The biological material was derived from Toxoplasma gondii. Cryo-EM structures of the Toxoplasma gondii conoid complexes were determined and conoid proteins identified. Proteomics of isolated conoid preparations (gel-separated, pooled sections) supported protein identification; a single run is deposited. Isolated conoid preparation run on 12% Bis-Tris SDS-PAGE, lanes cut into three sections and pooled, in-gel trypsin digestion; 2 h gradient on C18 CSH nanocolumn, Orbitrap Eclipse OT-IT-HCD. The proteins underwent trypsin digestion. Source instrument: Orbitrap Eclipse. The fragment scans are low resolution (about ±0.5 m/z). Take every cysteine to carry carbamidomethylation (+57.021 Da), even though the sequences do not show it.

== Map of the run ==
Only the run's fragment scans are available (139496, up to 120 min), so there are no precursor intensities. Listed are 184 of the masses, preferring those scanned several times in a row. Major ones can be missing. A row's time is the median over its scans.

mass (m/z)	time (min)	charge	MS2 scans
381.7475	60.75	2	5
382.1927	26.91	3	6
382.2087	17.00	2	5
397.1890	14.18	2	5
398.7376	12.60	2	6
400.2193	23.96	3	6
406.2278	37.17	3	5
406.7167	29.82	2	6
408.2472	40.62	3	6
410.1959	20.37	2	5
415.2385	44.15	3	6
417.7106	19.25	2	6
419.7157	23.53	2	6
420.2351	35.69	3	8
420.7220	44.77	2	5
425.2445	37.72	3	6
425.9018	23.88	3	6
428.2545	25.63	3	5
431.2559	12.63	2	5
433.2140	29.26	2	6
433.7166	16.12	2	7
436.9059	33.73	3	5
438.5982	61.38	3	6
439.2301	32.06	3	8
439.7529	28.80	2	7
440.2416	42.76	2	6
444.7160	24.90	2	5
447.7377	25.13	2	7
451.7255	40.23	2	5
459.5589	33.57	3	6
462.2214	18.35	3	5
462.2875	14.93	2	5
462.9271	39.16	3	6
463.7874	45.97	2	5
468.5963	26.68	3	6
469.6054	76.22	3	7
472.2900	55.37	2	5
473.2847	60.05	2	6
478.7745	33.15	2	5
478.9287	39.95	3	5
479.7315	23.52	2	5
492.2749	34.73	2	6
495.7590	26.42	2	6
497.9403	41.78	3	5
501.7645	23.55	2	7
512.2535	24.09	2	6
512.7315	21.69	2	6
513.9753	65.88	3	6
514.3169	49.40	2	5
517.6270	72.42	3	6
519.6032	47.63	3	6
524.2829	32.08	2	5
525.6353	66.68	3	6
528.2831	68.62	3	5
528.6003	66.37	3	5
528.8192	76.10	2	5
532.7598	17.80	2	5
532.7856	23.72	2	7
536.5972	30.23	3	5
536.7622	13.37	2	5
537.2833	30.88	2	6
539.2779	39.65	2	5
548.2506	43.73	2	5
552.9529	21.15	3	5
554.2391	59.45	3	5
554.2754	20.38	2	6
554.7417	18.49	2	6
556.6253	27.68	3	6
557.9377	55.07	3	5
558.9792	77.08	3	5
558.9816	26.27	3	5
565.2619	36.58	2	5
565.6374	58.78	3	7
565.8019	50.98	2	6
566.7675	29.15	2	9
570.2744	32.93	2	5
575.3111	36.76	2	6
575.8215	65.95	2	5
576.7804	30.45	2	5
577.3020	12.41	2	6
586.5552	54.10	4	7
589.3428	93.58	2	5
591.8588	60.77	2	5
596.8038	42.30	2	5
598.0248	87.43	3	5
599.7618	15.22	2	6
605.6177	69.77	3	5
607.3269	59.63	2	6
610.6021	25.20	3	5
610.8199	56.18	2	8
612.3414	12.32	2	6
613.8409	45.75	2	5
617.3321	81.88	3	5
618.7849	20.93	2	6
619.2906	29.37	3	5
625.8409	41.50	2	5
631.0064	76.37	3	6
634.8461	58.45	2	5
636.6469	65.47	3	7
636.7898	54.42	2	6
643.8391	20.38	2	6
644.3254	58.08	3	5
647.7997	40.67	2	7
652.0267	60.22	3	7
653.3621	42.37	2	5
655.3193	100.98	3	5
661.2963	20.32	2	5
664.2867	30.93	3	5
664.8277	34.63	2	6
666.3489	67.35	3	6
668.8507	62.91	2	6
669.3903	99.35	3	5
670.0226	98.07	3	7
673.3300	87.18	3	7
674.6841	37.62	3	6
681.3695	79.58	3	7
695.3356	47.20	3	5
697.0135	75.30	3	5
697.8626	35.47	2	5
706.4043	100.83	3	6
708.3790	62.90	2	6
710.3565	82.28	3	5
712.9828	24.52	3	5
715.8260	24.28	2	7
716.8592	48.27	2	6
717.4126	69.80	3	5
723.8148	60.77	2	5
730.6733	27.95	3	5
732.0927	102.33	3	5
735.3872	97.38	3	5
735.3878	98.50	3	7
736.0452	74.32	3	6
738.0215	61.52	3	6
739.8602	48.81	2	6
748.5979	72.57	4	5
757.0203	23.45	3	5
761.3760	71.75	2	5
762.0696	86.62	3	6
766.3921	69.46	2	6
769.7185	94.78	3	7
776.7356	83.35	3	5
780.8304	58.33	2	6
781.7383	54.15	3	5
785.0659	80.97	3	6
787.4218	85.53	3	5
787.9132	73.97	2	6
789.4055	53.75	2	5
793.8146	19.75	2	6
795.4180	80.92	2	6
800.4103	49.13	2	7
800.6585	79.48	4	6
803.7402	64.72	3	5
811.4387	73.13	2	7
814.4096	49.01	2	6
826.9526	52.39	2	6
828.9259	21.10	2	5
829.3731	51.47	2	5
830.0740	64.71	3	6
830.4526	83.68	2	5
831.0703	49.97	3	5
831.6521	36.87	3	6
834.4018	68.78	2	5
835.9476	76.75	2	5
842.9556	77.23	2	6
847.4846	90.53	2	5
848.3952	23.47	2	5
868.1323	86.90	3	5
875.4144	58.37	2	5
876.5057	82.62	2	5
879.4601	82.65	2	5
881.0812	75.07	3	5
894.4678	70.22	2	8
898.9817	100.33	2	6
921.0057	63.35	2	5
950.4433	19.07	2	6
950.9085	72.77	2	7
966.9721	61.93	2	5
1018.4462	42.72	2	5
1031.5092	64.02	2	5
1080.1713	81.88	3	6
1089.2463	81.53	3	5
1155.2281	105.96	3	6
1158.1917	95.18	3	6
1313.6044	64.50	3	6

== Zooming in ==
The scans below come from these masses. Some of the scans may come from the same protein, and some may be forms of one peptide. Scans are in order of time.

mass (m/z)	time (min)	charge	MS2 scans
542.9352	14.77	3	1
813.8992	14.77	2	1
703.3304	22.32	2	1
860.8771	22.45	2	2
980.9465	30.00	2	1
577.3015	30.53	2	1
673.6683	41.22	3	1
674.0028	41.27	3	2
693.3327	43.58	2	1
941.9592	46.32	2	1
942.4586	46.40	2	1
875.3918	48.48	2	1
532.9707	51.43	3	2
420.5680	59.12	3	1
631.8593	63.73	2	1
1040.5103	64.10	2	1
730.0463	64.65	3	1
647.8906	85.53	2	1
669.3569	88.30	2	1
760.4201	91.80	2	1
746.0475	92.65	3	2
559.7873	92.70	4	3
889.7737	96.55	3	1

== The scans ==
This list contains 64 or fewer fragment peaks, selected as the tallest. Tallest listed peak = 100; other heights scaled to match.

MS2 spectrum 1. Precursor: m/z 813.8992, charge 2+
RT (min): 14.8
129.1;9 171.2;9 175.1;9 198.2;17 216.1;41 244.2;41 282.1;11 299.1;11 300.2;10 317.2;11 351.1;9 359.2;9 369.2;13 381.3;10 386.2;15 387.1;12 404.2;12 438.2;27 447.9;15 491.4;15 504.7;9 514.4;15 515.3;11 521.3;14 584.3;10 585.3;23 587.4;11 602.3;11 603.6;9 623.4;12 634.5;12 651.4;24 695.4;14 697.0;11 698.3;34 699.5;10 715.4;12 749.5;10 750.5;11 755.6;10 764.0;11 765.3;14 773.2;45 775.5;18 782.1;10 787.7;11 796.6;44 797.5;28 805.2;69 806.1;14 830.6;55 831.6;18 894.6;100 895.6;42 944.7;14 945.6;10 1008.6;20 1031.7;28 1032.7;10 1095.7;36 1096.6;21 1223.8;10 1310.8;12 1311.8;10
Fragment assignments:
- y_2 +PK, 244.2
- y_3 +H, 381.3
- y_4 +G, 438.2
- y_5 +M(ox), 585.3
- y_6 +I, 698.3
- y_8 +PV, 894.6
- y_8++, 447.9
- y_9 +N, 1008.6
- y_10 +S, 1095.7
- y_11 +Q, 1223.8
- y_12 +S, 1310.8
- b_2 +QS, 216.1
- b_3 +T, 317.2
- b_4 +S, 404.2
- b_8, 830.6
- y_1-H2O, 129.1
- b_2-H2O, 198.2
- b_3-H2O, 299.1
- b_4-H2O, 386.2
- b_6-NH3, 602.3
- b_7-H2O, 715.4
- p-H2O++, 805.2
- y_6 isotope, 699.5
- b_8 isotope, 831.6
- y_8 isotope, 895.6
- y_10 isotope, 1096.6
- y_12 isotope, 1311.8
Sequence: QSTSQSNPVIM(ox)GHPK - very high
Source protein: Diaminopimelate decarboxylase (TGRH88_065140, A0A7J6JUP1)

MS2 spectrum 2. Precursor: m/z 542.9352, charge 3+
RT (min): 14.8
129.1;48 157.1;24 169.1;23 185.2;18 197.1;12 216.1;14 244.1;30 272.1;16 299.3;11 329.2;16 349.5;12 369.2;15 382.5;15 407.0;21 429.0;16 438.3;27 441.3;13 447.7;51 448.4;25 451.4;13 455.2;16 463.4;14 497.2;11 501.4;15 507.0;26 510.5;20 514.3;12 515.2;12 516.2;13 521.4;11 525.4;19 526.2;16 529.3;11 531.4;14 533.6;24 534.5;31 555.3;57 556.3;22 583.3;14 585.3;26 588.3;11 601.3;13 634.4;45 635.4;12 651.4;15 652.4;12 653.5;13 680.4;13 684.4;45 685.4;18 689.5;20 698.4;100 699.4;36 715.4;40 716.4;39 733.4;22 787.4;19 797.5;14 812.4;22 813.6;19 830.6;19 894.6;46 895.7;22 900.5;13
The same neutral mass as scan 1, in a different charge state and at about the same time. Recurring here: scan 1's b_2, y_2, y_4, y_5, y_6, y_8 and y_8++.
Fragment assignments:
- y_2 +PK, 244.1
- y_4 +GH, 438.3
- y_5 +M(ox), 585.3
- y_6 +I, 698.4
- y_7 +V, 797.5
- y_8 +P, 894.6
- y_8++, 447.7
- b_2 +QS, 216.1
- b_7, 733.4
- y_1-H2O, 129.1
- y_6-H2O, 680.4
- b_6-H2O, 601.3
- b_7-H2O, 715.4
- b_8-H2O, 812.4
- y_6 isotope, 699.4
- y_8 isotope, 895.7
Sequence: QSTSQSNPVIM(ox)GHPK - very high
Source protein: Diaminopimelate decarboxylase (TGRH88_065140, A0A7J6JUP1)

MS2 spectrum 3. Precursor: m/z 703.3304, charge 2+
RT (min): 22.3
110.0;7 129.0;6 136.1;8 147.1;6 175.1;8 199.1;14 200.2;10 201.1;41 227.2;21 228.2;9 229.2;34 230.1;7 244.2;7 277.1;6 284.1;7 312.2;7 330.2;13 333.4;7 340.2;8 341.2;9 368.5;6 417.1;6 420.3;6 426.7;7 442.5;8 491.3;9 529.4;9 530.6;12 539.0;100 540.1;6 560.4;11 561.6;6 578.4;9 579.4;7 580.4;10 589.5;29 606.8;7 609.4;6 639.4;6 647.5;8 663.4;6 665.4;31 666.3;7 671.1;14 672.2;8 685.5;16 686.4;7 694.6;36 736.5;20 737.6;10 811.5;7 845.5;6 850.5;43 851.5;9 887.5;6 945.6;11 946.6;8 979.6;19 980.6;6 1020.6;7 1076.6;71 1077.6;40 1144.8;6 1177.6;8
Fragment assignments:
- y_1 +R, 175.1
- y_4 +SGT, 420.3
- y_5 +A, 491.3
- y_6 +S, 578.4
- y_7 +S, 665.4
- y_8 +A, 736.5
- y_9 +N, 850.5
- y_10 +E, 979.6
- y_11 +P, 1076.6
- y_11++, 539.0
- y_12 +T, 1177.6
- y_12++, 589.5
- b_2 +DL, 229.2
- b_3 +T, 330.2
- y_6-H2O, 560.4
- y_12-H2O++, 580.4
- b_3-H2O, 312.2
- b_8-NH3, 811.5
- a_2, 201.1
- a_9, 887.5
- p-H2O++, 694.6
- y_7 isotope, 666.3
- y_8 isotope, 737.6
- y_9 isotope, 851.5
- y_10 isotope, 980.6
- y_11 isotope, 1077.6
Sequence: DLTPENASSASGTR - very high
Source protein: Uncharacterized protein (TGME49_216890, S8GB98)

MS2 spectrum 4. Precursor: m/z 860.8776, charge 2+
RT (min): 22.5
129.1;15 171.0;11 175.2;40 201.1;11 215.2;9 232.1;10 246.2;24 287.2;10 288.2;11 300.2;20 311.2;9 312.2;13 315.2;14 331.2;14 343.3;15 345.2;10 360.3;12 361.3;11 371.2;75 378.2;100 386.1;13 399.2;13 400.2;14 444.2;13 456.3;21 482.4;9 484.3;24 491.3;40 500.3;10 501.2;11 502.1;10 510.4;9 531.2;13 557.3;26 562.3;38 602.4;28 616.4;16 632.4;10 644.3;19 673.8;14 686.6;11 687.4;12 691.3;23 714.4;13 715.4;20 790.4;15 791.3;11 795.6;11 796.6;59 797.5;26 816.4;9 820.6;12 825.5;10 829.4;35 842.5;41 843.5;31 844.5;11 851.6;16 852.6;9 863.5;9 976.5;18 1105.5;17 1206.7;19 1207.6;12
Fragment assignments: no ion series assigned
Sequence: unknown

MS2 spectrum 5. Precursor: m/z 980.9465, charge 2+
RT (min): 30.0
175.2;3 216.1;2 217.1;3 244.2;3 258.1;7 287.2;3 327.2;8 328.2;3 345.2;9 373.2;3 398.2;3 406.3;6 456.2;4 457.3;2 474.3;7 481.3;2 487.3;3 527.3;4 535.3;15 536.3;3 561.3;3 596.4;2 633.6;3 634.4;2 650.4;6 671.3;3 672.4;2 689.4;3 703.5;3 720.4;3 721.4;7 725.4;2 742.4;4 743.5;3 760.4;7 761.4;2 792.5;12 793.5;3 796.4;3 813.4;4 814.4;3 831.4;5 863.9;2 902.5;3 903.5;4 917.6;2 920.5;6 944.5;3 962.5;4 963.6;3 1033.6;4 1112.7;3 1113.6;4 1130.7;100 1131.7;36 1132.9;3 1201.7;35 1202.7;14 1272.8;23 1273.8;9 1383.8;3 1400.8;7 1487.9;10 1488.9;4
Fragment assignments:
- y_1 +R, 175.2
- y_4 +SGS, 406.3
- y_5 +E, 535.3
- y_6 +D, 650.4
- y_7 +A, 721.4
- y_8 +A, 792.5
- y_9 +Q, 920.5
- y_10 +L, 1033.6
- y_11 +P, 1130.7
- y_12 +A, 1201.7
- y_13 +A, 1272.8
- y_14 +Q, 1400.8
- y_15 +S, 1487.9
- b_2 +TD, 217.1
- b_3 +Q, 345.2
- b_4 +E, 474.3
- b_5 +S, 561.3
- b_6 +Q, 689.4
- b_7 +A, 760.4
- b_8 +A, 831.4
- y_2-H2O, 244.2
- y_7-H2O, 703.5
- y_9-H2O, 902.5
- y_9-NH3, 903.5
- y_11-H2O, 1112.7
- y_11-NH3, 1113.6
- b_3-H2O, 327.2
- b_4-H2O, 456.2
- b_6-H2O, 671.3
- b_7-H2O, 742.4
- b_8-H2O, 813.4
- y_5 isotope, 536.3
- b_7 isotope, 761.4
- y_8 isotope, 793.5
- y_11 isotope, 1131.7
- y_12 isotope, 1202.7
- y_13 isotope, 1273.8
- y_15 isotope, 1488.9
Sequence: TDQESQAAPLQAADESGSR - very high
Source protein: Ubiquitin-conjugating enzyme subfamily protein (TGME49_278670, A0A125YHJ2)

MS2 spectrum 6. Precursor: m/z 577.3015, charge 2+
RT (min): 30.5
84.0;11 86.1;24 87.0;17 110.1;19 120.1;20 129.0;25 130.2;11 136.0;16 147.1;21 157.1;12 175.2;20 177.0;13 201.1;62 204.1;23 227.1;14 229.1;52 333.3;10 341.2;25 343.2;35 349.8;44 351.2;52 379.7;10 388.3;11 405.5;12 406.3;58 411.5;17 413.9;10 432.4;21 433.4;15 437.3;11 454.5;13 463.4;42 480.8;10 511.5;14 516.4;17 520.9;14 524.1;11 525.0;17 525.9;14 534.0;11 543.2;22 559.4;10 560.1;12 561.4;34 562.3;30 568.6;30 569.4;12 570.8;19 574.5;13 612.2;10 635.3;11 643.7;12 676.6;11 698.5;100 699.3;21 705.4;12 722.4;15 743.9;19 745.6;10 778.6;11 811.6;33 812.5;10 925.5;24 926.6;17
Fragment assignments:
- y_1 +R, 175.2
- y_3 +SA, 333.3
- y_4 +V, 432.4
- y_5 +E, 561.4
- y_6 +H, 698.5
- y_6++, 349.8
- y_7 +L, 811.6
- y_7++, 406.3
- y_8 +N, 925.5
- y_8++, 463.4
- b_2 +DL, 229.1
- b_3 +N, 343.2
- b_6 +LHE, 722.4
- y_1-H2O, 157.1
- a_2, 201.1
- p-H2O++, 568.6
- imm L/I, 86.1
- imm H, 110.1
- y_6 isotope, 699.3
- y_7 isotope, 812.5
- y_8 isotope, 926.6
Sequence: DLNLHEVSAR - very high
Source protein: Diaminopimelate decarboxylase (TGRH88_065140, A0A7J6JUP1)

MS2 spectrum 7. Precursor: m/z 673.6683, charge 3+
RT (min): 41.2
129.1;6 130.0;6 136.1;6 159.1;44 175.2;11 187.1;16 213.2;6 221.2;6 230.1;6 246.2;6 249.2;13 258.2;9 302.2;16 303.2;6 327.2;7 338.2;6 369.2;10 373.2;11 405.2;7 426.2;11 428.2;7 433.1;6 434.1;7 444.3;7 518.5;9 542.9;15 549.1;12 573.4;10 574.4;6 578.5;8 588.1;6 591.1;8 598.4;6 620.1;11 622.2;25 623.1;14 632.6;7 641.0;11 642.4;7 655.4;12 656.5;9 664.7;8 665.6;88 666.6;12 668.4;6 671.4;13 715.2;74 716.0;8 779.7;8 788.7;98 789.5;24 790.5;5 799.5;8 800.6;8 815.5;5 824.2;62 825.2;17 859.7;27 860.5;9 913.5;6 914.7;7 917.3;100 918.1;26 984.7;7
Fragment assignments:
- y_1 +R, 175.2
- y_3 +PP, 369.2
- y_8, 913.5
- y_10++ +GN, 542.9
- y_11++ +A, 578.5
- y_12++ +S, 622.2
- y_13++ +S, 665.6
- y_14++ +V, 715.2
- y_15++ +F, 788.7
- y_16++ +A, 824.2
- y_17++ +A, 859.7
- y_18++ +D, 917.3
- b_2 +SV, 187.1
- b_3 +D, 302.2
- b_4 +A, 373.2
- b_5 +A, 444.3
- b_6 +F, 591.1
- y_15-H2O++, 779.7
- b_5-H2O, 426.2
- a_2, 159.1
- b_6-H2O or y_17+++, 573.4
Sequence: SVDAAFVSSAGNAESTRPPR - very high
Source protein: Ubiquitin-conjugating enzyme subfamily protein (TGME49_278670, A0A125YHJ2)

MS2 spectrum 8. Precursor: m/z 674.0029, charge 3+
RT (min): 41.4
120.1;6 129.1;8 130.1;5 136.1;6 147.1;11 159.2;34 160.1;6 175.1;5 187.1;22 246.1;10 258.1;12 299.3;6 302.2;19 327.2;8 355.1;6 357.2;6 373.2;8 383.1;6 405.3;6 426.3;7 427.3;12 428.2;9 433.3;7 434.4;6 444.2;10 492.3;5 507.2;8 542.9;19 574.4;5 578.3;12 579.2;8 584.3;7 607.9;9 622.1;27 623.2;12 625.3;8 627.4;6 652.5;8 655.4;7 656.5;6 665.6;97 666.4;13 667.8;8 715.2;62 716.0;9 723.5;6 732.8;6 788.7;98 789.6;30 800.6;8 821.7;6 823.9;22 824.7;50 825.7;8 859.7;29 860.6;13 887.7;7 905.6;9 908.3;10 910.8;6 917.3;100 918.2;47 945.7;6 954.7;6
Fragment assignments:
- y_1 +R, 175.1
- y_6++, 357.2
- y_10++, 542.9
- y_11++ +A, 578.3
- y_12++ +S, 622.1
- y_13++ +S, 665.6
- y_14++ +V, 715.2
- y_15++ +F, 788.7
- y_16++ +A, 823.9
- y_17++ +A, 859.7
- y_18++ +D, 917.3
- b_2 +SV, 187.1
- b_3 +D, 302.2
- b_4 +A, 373.2
- b_5 +A, 444.2
- b_4-H2O, 355.1
- b_5-H2O, 426.3
- a_2, 159.2
- p-H2O+++, 667.8
- imm F, 120.1
Sequence: SVDAAFVSSAGNAESTRPPR isolated at M+1 - very high
Source protein: Ubiquitin-conjugating enzyme subfamily protein (TGME49_278670, A0A125YHJ2)

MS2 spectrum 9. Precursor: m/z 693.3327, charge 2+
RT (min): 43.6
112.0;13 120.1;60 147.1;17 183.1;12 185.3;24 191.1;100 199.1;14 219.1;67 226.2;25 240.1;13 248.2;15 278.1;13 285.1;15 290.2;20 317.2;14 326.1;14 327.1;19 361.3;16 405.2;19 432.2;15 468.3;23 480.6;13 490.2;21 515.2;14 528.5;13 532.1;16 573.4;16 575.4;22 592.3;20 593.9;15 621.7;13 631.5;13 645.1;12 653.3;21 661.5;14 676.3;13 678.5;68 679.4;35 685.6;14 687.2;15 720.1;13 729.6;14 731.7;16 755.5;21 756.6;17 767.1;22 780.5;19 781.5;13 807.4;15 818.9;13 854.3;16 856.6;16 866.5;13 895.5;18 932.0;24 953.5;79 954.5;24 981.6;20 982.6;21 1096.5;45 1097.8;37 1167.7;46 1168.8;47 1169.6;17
Fragment assignments:
- y_1 +K, 147.1
- y_2 +T, 248.2
- y_4 +GY, 468.3
- y_6 +PL, 678.5
- y_7 +E, 807.4
- y_9 +SS, 981.6
- y_10 +D, 1096.5
- y_11 +A, 1167.7
- b_2 +AF, 219.1
- b_3 +A, 290.2
- b_4 +D, 405.2
- a_2, 191.1
- imm F, 120.1
- y_6 isotope, 679.4
Sequence: AFADSSEPLGYTK - high
Source protein: Ribosomal protein L28, putative (TGME49_226280, A0A125YXA5)

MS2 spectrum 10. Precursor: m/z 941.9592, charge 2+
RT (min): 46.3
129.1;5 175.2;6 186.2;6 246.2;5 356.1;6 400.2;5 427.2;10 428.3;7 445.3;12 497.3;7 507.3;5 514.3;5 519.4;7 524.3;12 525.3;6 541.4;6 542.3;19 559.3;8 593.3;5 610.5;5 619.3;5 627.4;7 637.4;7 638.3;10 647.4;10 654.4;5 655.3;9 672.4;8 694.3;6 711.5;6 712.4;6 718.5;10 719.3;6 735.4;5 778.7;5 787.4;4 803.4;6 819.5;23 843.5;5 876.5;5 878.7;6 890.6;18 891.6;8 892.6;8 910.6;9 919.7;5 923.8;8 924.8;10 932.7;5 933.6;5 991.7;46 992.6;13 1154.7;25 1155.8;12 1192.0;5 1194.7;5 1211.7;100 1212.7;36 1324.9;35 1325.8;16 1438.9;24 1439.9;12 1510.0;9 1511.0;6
Fragment assignments:
- y_1 +R, 175.2
- y_2 +A, 246.2
- y_4 +CI, 519.4
- y_5 +Q, 647.4
- y_6 +A, 718.5
- y_7 +T, 819.5
- y_8 +A, 890.6
- y_9 +T, 991.7
- y_10 +Y, 1154.7
- y_11 +G, 1211.7
- y_12 +L, 1324.9
- y_13 +N, 1438.9
- y_14 +A, 1510.0
- b_5, 445.3
- b_6 +N, 559.3
- b_7 +L, 672.4
- b_9 +GY, 892.6
- y_11-NH3, 1194.7
- b_5-H2O, 427.2
- b_6-H2O, 541.4
- b_6-NH3, 542.3
- b_7-H2O, 654.4
- b_7-NH3, 655.3
- b_8-H2O, 711.5
- b_8-NH3, 712.4
- y_6 isotope, 719.3
- y_9 isotope, 992.6
- y_10 isotope, 1155.8
- y_11 isotope, 1212.7
- y_12 isotope, 1325.8
- y_13 isotope, 1439.9
- y_14 isotope, 1511.0
Sequence: TGTNANLGYTATAQCIAR - very high
Source protein: Ubiquitin-conjugating enzyme subfamily protein (TGME49_278670, A0A125YHJ2)

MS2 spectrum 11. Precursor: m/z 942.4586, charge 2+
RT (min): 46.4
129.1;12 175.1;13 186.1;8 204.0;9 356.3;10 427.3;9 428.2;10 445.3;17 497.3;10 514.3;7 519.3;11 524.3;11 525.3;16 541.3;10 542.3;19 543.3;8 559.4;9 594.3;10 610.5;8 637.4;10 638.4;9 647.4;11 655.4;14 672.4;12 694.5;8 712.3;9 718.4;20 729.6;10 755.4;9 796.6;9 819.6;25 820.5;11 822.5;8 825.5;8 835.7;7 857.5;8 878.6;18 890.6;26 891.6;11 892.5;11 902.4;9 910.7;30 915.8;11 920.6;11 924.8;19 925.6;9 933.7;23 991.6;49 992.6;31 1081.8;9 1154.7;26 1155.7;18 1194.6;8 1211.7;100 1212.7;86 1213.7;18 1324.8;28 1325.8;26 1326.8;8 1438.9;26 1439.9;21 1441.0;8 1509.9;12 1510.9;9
Fragment assignments:
- y_1 +R, 175.1
- y_4 +CIA, 519.3
- y_5 +Q, 647.4
- y_6 +A, 718.4
- y_7 +T, 819.6
- y_8 +A, 890.6
- y_9 +T, 991.6
- y_10 +Y, 1154.7
- y_11 +G, 1211.7
- y_12 +L, 1324.8
- y_13 +N, 1438.9
- y_14 +A, 1509.9
- b_5, 445.3
- b_6 +N, 559.4
- b_7 +L, 672.4
- b_8 +G, 729.6
- y_11-NH3, 1194.6
- b_4-H2O, 356.3
- b_5-H2O, 427.3
- b_5-NH3, 428.2
- b_6-H2O, 541.3
- b_6-NH3, 542.3
- b_7-NH3, 655.4
- b_6-NH3 isotope, 543.3
- y_7 isotope, 820.5
- y_8 isotope, 891.6
- y_9 isotope, 992.6
- y_10 isotope, 1155.7
- y_11 isotope, 1212.7
- y_12 isotope, 1325.8
- y_13 isotope, 1439.9
- y_14 isotope, 1510.9
Sequence: TGTNANLGYTATAQCIAR isolated at M+1 - very high
Source protein: Ubiquitin-conjugating enzyme subfamily protein (TGME49_278670, A0A125YHJ2)

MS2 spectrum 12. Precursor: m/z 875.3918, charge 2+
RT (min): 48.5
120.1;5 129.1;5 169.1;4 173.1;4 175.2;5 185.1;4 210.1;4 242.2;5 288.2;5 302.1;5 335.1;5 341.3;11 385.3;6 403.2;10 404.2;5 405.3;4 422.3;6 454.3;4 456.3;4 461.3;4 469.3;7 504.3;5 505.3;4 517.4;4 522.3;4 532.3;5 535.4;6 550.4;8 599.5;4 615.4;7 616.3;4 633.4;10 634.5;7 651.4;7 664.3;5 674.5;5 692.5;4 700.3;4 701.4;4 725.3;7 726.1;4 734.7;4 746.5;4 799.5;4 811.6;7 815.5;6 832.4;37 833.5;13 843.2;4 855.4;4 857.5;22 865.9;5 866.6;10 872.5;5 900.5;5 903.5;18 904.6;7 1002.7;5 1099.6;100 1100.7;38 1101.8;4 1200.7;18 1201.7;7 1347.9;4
Fragment assignments:
- y_1 +R, 175.2
- y_2 +C, 335.1
- y_5 +AEE, 664.3
- y_7 +PA, 832.4
- y_8 +A, 903.5
- y_9 +V, 1002.7
- y_10 +P, 1099.6
- y_11 +T, 1200.7
- y_12 +F, 1347.9
- y_12++, 674.5
- b_2 +TA, 173.1
- b_3 +D, 288.2
- b_4 +D, 403.2
- b_6 +FT, 651.4
- y_7-NH3, 815.5
- b_4-H2O, 385.3
- b_5-H2O, 532.3
- b_6-H2O, 633.4
- b_9-H2O, 900.5
- a_5, 522.3
- p-H2O++, 866.6
- y_7 isotope, 833.5
- y_8 isotope, 904.6
- y_10 isotope, 1100.7
- y_11 isotope, 1201.7
Sequence: TADDFTPVAPAAEECR - very high
Source protein: Glycerol-3-phosphate dehydrogenase [NAD(+)] (TGME49_307570, S8EVM9)

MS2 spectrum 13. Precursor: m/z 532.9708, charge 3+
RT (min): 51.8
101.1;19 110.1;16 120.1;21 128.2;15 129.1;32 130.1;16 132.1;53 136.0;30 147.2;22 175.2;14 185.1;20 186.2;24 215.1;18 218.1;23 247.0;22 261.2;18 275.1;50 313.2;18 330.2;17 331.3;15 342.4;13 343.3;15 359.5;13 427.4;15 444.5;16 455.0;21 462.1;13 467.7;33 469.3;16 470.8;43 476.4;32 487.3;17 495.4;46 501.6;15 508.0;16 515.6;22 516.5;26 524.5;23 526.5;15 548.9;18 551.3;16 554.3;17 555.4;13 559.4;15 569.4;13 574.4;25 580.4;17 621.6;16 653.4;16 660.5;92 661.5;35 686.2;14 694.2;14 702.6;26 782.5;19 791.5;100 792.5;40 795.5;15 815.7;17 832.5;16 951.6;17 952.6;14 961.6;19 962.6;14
Fragment assignments: no ion series assigned
Sequence: no peptide assigned

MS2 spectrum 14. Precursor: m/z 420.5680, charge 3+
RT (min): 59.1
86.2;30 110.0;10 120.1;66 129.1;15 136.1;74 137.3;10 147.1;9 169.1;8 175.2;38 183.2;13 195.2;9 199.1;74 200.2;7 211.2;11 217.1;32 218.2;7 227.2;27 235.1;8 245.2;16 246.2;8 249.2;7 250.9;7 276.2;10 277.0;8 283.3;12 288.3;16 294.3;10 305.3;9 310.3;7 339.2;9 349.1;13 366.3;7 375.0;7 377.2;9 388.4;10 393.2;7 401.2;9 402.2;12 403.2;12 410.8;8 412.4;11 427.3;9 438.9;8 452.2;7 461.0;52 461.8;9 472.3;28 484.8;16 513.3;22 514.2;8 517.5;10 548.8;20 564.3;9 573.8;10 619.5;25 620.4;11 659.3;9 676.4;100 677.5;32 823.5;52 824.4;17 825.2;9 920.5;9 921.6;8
Fragment assignments:
- y_1 +R, 175.2
- y_4 +SNH, 513.3
- y_5 +Y, 676.4
- y_6 +F, 823.5
- y_6++, 412.4
- y_7 +P, 920.5
- y_7++, 461.0
- y_8++ +L, 517.5
- y_9++ +I, 573.8
- b_2 +LI, 227.2
- a_2, 199.1
- imm L/I, 86.2
- imm H, 110.0
- imm F, 120.1
- imm Y, 136.1
- y_4 isotope, 514.2
- y_5 isotope, 677.5
- y_6 isotope, 824.4
Sequence: LILPFYSNHR - high
Source protein: Phosphodiesterase/alkaline phosphatase D family protein (TGME49_265830, S8EW74)

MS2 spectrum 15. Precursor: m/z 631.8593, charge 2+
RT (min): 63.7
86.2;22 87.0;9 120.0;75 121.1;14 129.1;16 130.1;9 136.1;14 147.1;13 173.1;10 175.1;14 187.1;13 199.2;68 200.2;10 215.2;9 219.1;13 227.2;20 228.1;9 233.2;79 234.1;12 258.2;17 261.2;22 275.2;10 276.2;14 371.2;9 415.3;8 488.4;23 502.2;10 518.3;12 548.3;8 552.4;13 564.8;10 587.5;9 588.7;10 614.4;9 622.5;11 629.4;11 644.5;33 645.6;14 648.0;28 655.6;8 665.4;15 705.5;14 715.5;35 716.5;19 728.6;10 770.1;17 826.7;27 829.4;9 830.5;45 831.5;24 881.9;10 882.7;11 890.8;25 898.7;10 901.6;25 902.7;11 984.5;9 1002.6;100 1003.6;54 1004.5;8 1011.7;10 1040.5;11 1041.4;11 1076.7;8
Fragment assignments:
- y_1 +R, 175.1
- y_2 +T, 276.2
- y_4 +LV, 488.4
- y_5 +V, 587.5
- y_6 +G, 644.5
- y_7 +A, 715.5
- y_8 +D, 830.5
- y_9 +A, 901.6
- y_10 +T, 1002.6
- b_2 +FI, 261.2
- b_5 +TAD, 548.3
- y_2-H2O, 258.2
- b_4-H2O, 415.3
- a_2, 233.2
- imm L/I, 86.2
- y_6 isotope, 645.6
- y_7 isotope, 716.5
- y_8 isotope, 831.5
- y_9 isotope, 902.7
- y_10 isotope, 1003.6
Sequence: FITADAGVLVTR - very high
Source protein: Diaminopimelate decarboxylase (TGRH88_065140, A0A7J6JUP1)

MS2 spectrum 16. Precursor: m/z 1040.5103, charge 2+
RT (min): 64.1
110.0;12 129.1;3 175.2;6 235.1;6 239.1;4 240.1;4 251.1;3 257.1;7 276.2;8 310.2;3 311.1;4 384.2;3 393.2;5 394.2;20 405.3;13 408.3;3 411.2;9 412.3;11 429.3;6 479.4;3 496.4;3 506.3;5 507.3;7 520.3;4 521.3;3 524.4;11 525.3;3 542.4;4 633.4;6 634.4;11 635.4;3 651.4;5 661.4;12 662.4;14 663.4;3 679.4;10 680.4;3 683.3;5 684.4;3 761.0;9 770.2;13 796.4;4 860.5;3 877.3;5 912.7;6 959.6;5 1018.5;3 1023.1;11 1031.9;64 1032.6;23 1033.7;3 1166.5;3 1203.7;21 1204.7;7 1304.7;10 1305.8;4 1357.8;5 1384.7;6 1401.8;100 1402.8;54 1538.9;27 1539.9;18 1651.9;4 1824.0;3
Fragment assignments:
- y_1 +R, 175.2
- y_2 +T, 276.2
- y_3 +E, 405.3
- y_4 +D, 520.3
- y_5 +Y, 683.3
- y_6 +L, 796.4
- y_7 +Y, 959.6
- y_9 +PF, 1203.7
- y_10 +T, 1304.7
- y_11 +P, 1401.8
- y_12 +H, 1538.9
- y_12++, 770.2
- y_13 +I, 1651.9
- y_15 +AT, 1824.0
- y_15++, 912.7
- b_2 +QQ, 257.1
- b_4 +AT, 429.3
- b_5 +I, 542.4
- b_6 +H, 679.4
- y_11-NH3, 1384.7
- y_12-H2O++, 761.0
- b_2-H2O, 239.1
- b_2-NH3, 240.1
- b_3-H2O, 310.2
- b_3-NH3, 311.1
- b_4-H2O, 411.2
- b_4-NH3, 412.3
- b_5-H2O, 524.4
- b_6-H2O, 661.4
- b_6-NH3, 662.4
- b_8-NH3, 860.5
- a_6, 651.4
- p-H2O++, 1031.9
- imm H, 110.0
- b_6-NH3 isotope, 663.4
- b_6 isotope, 680.4
- y_9 isotope, 1204.7
- y_10 isotope, 1305.8
- y_11 isotope, 1402.8
- y_12 isotope, 1539.9
Sequence: QQATIHPTPFYLYDETR - very high
Source protein: Diaminopimelate decarboxylase (TGRH88_065140, A0A7J6JUP1)

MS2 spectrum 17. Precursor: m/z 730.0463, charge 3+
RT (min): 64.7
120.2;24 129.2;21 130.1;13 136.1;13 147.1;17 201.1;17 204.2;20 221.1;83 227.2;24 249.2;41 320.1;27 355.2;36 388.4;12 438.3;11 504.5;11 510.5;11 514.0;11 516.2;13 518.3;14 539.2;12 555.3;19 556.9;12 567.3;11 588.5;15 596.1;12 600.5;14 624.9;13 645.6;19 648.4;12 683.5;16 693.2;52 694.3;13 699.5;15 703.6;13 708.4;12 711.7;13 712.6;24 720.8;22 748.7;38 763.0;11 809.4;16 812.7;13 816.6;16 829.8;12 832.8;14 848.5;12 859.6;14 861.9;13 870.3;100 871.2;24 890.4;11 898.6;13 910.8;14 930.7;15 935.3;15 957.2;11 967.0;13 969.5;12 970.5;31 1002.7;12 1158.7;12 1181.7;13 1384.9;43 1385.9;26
Fragment assignments: no ion series assigned
Sequence: none found

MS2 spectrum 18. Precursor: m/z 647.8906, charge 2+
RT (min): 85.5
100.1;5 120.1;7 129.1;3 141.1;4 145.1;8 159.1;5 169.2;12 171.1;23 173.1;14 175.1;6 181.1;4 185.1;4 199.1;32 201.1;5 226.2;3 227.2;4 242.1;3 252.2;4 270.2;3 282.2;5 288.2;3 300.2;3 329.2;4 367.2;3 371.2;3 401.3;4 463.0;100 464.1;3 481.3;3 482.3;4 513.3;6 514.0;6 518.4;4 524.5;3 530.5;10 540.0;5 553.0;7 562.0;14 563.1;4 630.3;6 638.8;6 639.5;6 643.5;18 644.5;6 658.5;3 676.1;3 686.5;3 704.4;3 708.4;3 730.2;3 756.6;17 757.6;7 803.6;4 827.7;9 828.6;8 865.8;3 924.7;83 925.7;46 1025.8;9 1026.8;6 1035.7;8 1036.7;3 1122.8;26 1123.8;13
Fragment assignments:
- y_1 +R, 175.1
- y_2 +L, 288.2
- y_3 +I, 401.3
- y_4 +E, 530.5
- y_5 +L, 643.5
- y_6 +I, 756.6
- y_7 +A, 827.7
- y_8 +P, 924.7
- y_8++, 463.0
- y_9 +T, 1025.8
- y_10 +P, 1122.8
- y_10++, 562.0
- b_2 +AT, 173.1
- b_3 +P, 270.2
- b_4 +T, 371.2
- b_3-H2O, 252.2
- a_2, 145.1
- y_5 isotope, 644.5
- y_6 isotope, 757.6
- y_8 isotope, 925.7
- y_9 isotope, 1026.8
- y_10 isotope, 1123.8
Sequence: ATPTPAILEILR - very high
Source protein: Diaminopimelate decarboxylase (TGRH88_065140, A0A7J6JUP1)

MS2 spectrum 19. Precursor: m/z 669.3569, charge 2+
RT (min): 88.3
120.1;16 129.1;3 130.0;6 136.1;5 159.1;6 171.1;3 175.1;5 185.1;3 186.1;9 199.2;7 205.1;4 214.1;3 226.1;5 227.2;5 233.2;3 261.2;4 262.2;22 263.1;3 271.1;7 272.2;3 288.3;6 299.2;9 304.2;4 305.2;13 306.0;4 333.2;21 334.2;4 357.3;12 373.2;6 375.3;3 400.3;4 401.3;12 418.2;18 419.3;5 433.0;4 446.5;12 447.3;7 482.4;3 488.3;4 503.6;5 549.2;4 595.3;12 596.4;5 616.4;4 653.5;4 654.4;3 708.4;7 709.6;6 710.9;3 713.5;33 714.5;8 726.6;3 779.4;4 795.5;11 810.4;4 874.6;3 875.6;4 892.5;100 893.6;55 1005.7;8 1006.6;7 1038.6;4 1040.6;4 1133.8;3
Fragment assignments:
- y_1 +R, 175.1
- y_3 +CF, 482.4
- y_4 +L, 595.3
- y_5 +I, 708.4
- y_6 +S, 795.5
- y_7 +P, 892.5
- y_8 +L, 1005.7
- b_2 +FG, 205.1
- b_3 +G, 262.2
- b_4 +A, 333.2
- b_5 +L, 446.5
- y_2-H2O, 304.2
- y_7-H2O, 874.6
- y_7-NH3, 875.6
- a_5, 418.2
- a_4 or y_2-NH3, 305.2
- y_4 isotope, 596.4
- y_7 isotope, 893.6
Sequence: FGGALPSILCFR - very high
Source protein: Diaminopimelate decarboxylase (TGRH88_065140, A0A7J6JUP1)

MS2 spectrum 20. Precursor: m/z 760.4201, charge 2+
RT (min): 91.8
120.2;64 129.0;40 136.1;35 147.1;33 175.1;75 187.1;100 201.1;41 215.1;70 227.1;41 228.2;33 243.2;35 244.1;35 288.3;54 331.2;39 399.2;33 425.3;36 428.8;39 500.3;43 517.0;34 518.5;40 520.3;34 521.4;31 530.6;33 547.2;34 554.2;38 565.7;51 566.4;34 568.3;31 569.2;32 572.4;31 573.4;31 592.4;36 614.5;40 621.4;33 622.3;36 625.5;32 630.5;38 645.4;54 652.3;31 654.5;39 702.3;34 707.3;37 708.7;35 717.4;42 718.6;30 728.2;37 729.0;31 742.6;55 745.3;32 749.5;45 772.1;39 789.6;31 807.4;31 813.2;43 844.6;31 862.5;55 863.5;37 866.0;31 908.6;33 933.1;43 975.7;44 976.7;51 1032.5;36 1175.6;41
Fragment assignments:
- y_1 +R, 175.1
- y_4 +PFT, 520.3
- y_5 +T, 621.4
- y_6 +Q, 749.5
- y_7 +L, 862.5
- y_8 +L, 975.7
- b_2 +TL, 215.1
- b_4-H2O, 399.2
- a_2, 187.1
- imm F, 120.2
- y_7 isotope, 863.5
Sequence: TLMAQLLQTPFTR - very high
Source protein: Ubiquitin-conjugating enzyme subfamily protein (TGME49_278670, A0A125YHJ2)

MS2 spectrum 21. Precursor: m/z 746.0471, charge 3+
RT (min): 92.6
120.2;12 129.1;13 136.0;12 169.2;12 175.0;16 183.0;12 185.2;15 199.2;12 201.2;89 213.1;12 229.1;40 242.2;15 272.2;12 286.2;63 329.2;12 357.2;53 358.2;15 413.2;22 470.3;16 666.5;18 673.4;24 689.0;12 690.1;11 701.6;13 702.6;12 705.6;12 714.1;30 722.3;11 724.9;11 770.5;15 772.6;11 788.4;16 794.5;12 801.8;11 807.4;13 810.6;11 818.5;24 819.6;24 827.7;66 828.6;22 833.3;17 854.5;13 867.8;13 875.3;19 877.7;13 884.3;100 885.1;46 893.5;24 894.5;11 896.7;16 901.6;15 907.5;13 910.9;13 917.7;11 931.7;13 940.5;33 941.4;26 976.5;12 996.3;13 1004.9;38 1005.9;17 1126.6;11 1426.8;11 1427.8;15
Fragment assignments:
- y_3 +HEK, 413.2
- y_5 +FL, 673.4
- y_6 +D, 788.4
- y_7 +L, 901.6
- y_12, 1426.8
- y_12++, 714.1
- y_13++ +L, 770.5
- y_14++ +N, 827.7
- y_15++ +I, 884.3
- y_16++ +I, 940.5
- y_17++ +A, 976.5
- y_18++ +G, 1004.9
- b_2 +DL, 229.1
- b_3 +G, 286.2
- b_4 +A, 357.2
- b_5 +I, 470.3
- b_8 +INL, 810.6
- b_14++, 724.9
- y_1-H2O, 129.1
- y_14-H2O++, 818.5
- b_9-H2O, 907.5
- a_2, 201.2
- a_4, 329.2
- imm F, 120.2
- b_4 isotope, 358.2
Sequence: DLGAIINLDDASHLDFLHEK - very high
Source protein: Diaminopimelate decarboxylase (TGRH88_065140, A0A7J6JUP1)

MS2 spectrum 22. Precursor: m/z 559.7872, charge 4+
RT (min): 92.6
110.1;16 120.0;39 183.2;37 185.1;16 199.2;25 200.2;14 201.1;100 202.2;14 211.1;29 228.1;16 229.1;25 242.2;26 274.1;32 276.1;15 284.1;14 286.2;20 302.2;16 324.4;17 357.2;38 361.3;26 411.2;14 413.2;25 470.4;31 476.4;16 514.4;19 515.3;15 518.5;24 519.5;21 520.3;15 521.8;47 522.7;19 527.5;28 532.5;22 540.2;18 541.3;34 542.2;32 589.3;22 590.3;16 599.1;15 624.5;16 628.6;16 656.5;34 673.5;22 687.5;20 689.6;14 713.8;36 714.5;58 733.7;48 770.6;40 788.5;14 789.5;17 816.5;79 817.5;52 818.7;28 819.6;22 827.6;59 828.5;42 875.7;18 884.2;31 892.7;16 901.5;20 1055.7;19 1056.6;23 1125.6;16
Same neutral mass as scan 21, at another charge and at about the same time. Shared peaks include scan 21's y_3, y_5, y_6, y_7, y_12++, y_13++, y_14++ and y_15++.
Fragment assignments:
- y_2 +EK, 276.1
- y_3 +H, 413.2
- y_5 +FL, 673.5
- y_6 +D, 788.5
- y_7 +L, 901.5
- y_9 +SH, 1125.6
- y_10++ +A, 599.1
- y_11++ +D, 656.5
- y_12++ +D, 713.8
- y_12+++, 476.4
- y_13++ +L, 770.6
- y_14++ +N, 827.6
- y_15++ +I, 884.2
- b_2 +DL, 229.1
- b_3 +G, 286.2
- b_4 +A, 357.2
- b_5 +I, 470.4
- b_2-H2O, 211.1
- a_2, 201.1
- imm H, 110.1
- imm F, 120.0
Sequence: DLGAIINLDDASHLDFLHEK - very high
Source protein: Diaminopimelate decarboxylase (TGRH88_065140, A0A7J6JUP1)

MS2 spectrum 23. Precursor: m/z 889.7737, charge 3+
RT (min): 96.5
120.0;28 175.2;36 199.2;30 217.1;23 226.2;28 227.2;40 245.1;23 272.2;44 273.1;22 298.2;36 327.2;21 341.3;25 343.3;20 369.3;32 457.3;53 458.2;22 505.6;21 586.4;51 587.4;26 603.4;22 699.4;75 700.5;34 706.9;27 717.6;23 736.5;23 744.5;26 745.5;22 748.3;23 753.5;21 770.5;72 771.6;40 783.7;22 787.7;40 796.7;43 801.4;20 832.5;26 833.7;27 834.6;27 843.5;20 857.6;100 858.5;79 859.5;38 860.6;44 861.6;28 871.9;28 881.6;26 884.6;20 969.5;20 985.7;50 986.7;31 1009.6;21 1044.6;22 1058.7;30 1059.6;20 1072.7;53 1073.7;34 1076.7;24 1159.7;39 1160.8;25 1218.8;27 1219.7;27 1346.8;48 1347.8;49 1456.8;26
Fragment assignments:
- y_1 +R, 175.2
- y_2 +P, 272.2
- y_3 +A, 343.3
- y_4 +N, 457.3
- y_5 +E, 586.4
- y_6 +L, 699.4
- y_7 +A, 770.5
- y_8 +S, 857.6
- y_9 +Q, 985.7
- y_10 +S, 1072.7
- y_11 +S, 1159.7
- y_13 +ST, 1347.8
- y_14++ +F, 748.3
- y_15++ +P, 796.7
- b_2 +LL, 227.2
- b_3 +A, 298.2
- b_4 +A, 369.3
- b_6 +FS, 603.4
- b_8 +WA, 860.6
- y_7-NH3, 753.5
- b_10-H2O, 1058.7
- a_2, 199.2
- a_8, 832.5
- b_10 or y_20++, 1076.7
- imm F, 120.0
- y_4 isotope, 458.2
- y_5 isotope, 587.4
- y_6 isotope, 700.5
- y_7 isotope, 771.6
- b_8 isotope, 861.6
- y_9 isotope, 986.7
- b_10-H2O isotope, 1059.6
- y_10 isotope, 1073.7
- y_11 isotope, 1160.8
Sequence: LLAAFSWASEPFSTSSQSALENAPR - very high
Source protein: Diaminopimelate decarboxylase (TGRH88_065140, A0A7J6JUP1)

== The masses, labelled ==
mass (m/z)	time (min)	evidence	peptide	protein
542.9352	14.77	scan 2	QSTSQSNPVIM(ox)GHPK	Diaminopimelate decarboxylase (A0A7J6JUP1)
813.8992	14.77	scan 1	QSTSQSNPVIM(ox)GHPK	Diaminopimelate decarboxylase (A0A7J6JUP1)
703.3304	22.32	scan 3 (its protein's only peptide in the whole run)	DLTPENASSASGTR	Uncharacterized protein (S8GB98) (rests on one peptide)
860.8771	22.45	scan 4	no label	-
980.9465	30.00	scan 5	TDQESQAAPLQAADESGSR	Ubiquitin-conjugating enzyme subfamily protein (A0A125YHJ2)
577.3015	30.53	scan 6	DLNLHEVSAR	Diaminopimelate decarboxylase (A0A7J6JUP1)
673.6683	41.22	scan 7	SVDAAFVSSAGNAESTRPPR	Ubiquitin-conjugating enzyme subfamily protein (A0A125YHJ2)
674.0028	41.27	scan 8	SVDAAFVSSAGNAESTRPPR isolated at M+1	Ubiquitin-conjugating enzyme subfamily protein (A0A125YHJ2)
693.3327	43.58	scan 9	AFADSSEPLGYTK	Ribosomal protein L28, putative (A0A125YXA5)
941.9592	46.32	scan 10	TGTNANLGYTATAQCIAR	Ubiquitin-conjugating enzyme subfamily protein (A0A125YHJ2)
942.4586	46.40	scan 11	TGTNANLGYTATAQCIAR isolated at M+1	Ubiquitin-conjugating enzyme subfamily protein (A0A125YHJ2)
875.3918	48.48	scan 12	TADDFTPVAPAAEECR	Glycerol-3-phosphate dehydrogenase [NAD(+)] (S8EVM9)
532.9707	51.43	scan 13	no label	-
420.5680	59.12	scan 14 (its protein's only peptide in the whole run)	LILPFYSNHR	Phosphodiesterase/alkaline phosphatase D family protein (S8EW74) (rests on one peptide)
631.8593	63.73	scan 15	FITADAGVLVTR	Diaminopimelate decarboxylase (A0A7J6JUP1)
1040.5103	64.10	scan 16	QQATIHPTPFYLYDETR	Diaminopimelate decarboxylase (A0A7J6JUP1)
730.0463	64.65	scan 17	no label	-
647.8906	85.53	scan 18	ATPTPAILEILR	Diaminopimelate decarboxylase (A0A7J6JUP1)
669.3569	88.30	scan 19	FGGALPSILCFR	Diaminopimelate decarboxylase (A0A7J6JUP1)
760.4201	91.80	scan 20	TLMAQLLQTPFTR	Ubiquitin-conjugating enzyme subfamily protein (A0A125YHJ2)
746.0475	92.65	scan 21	DLGAIINLDDASHLDFLHEK	Diaminopimelate decarboxylase (A0A7J6JUP1)
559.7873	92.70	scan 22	DLGAIINLDDASHLDFLHEK	Diaminopimelate decarboxylase (A0A7J6JUP1)
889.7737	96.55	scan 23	LLAAFSWASEPFSTSSQSALENAPR	Diaminopimelate decarboxylase (A0A7J6JUP1)

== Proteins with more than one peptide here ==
- Scans 1, 2, 6, 15, 16, 18, 19, 21, 22 and 23: 8 peptides of Diaminopimelate decarboxylase (TGRH88_065140, A0A7J6JUP1). These scans cover residues 129-145, 153-177, 207-218, 262-293, 302-316, 399-408 and 434-445 of its 686 residues.
- Scans 5, 7, 8, 10, 11 and 20: 4 peptides of Ubiquitin-conjugating enzyme subfamily protein (TGME49_278670, A0A125YHJ2). These scans cover residues 10-27, 201-219, 241-260 and 281-293 of its 338 residues.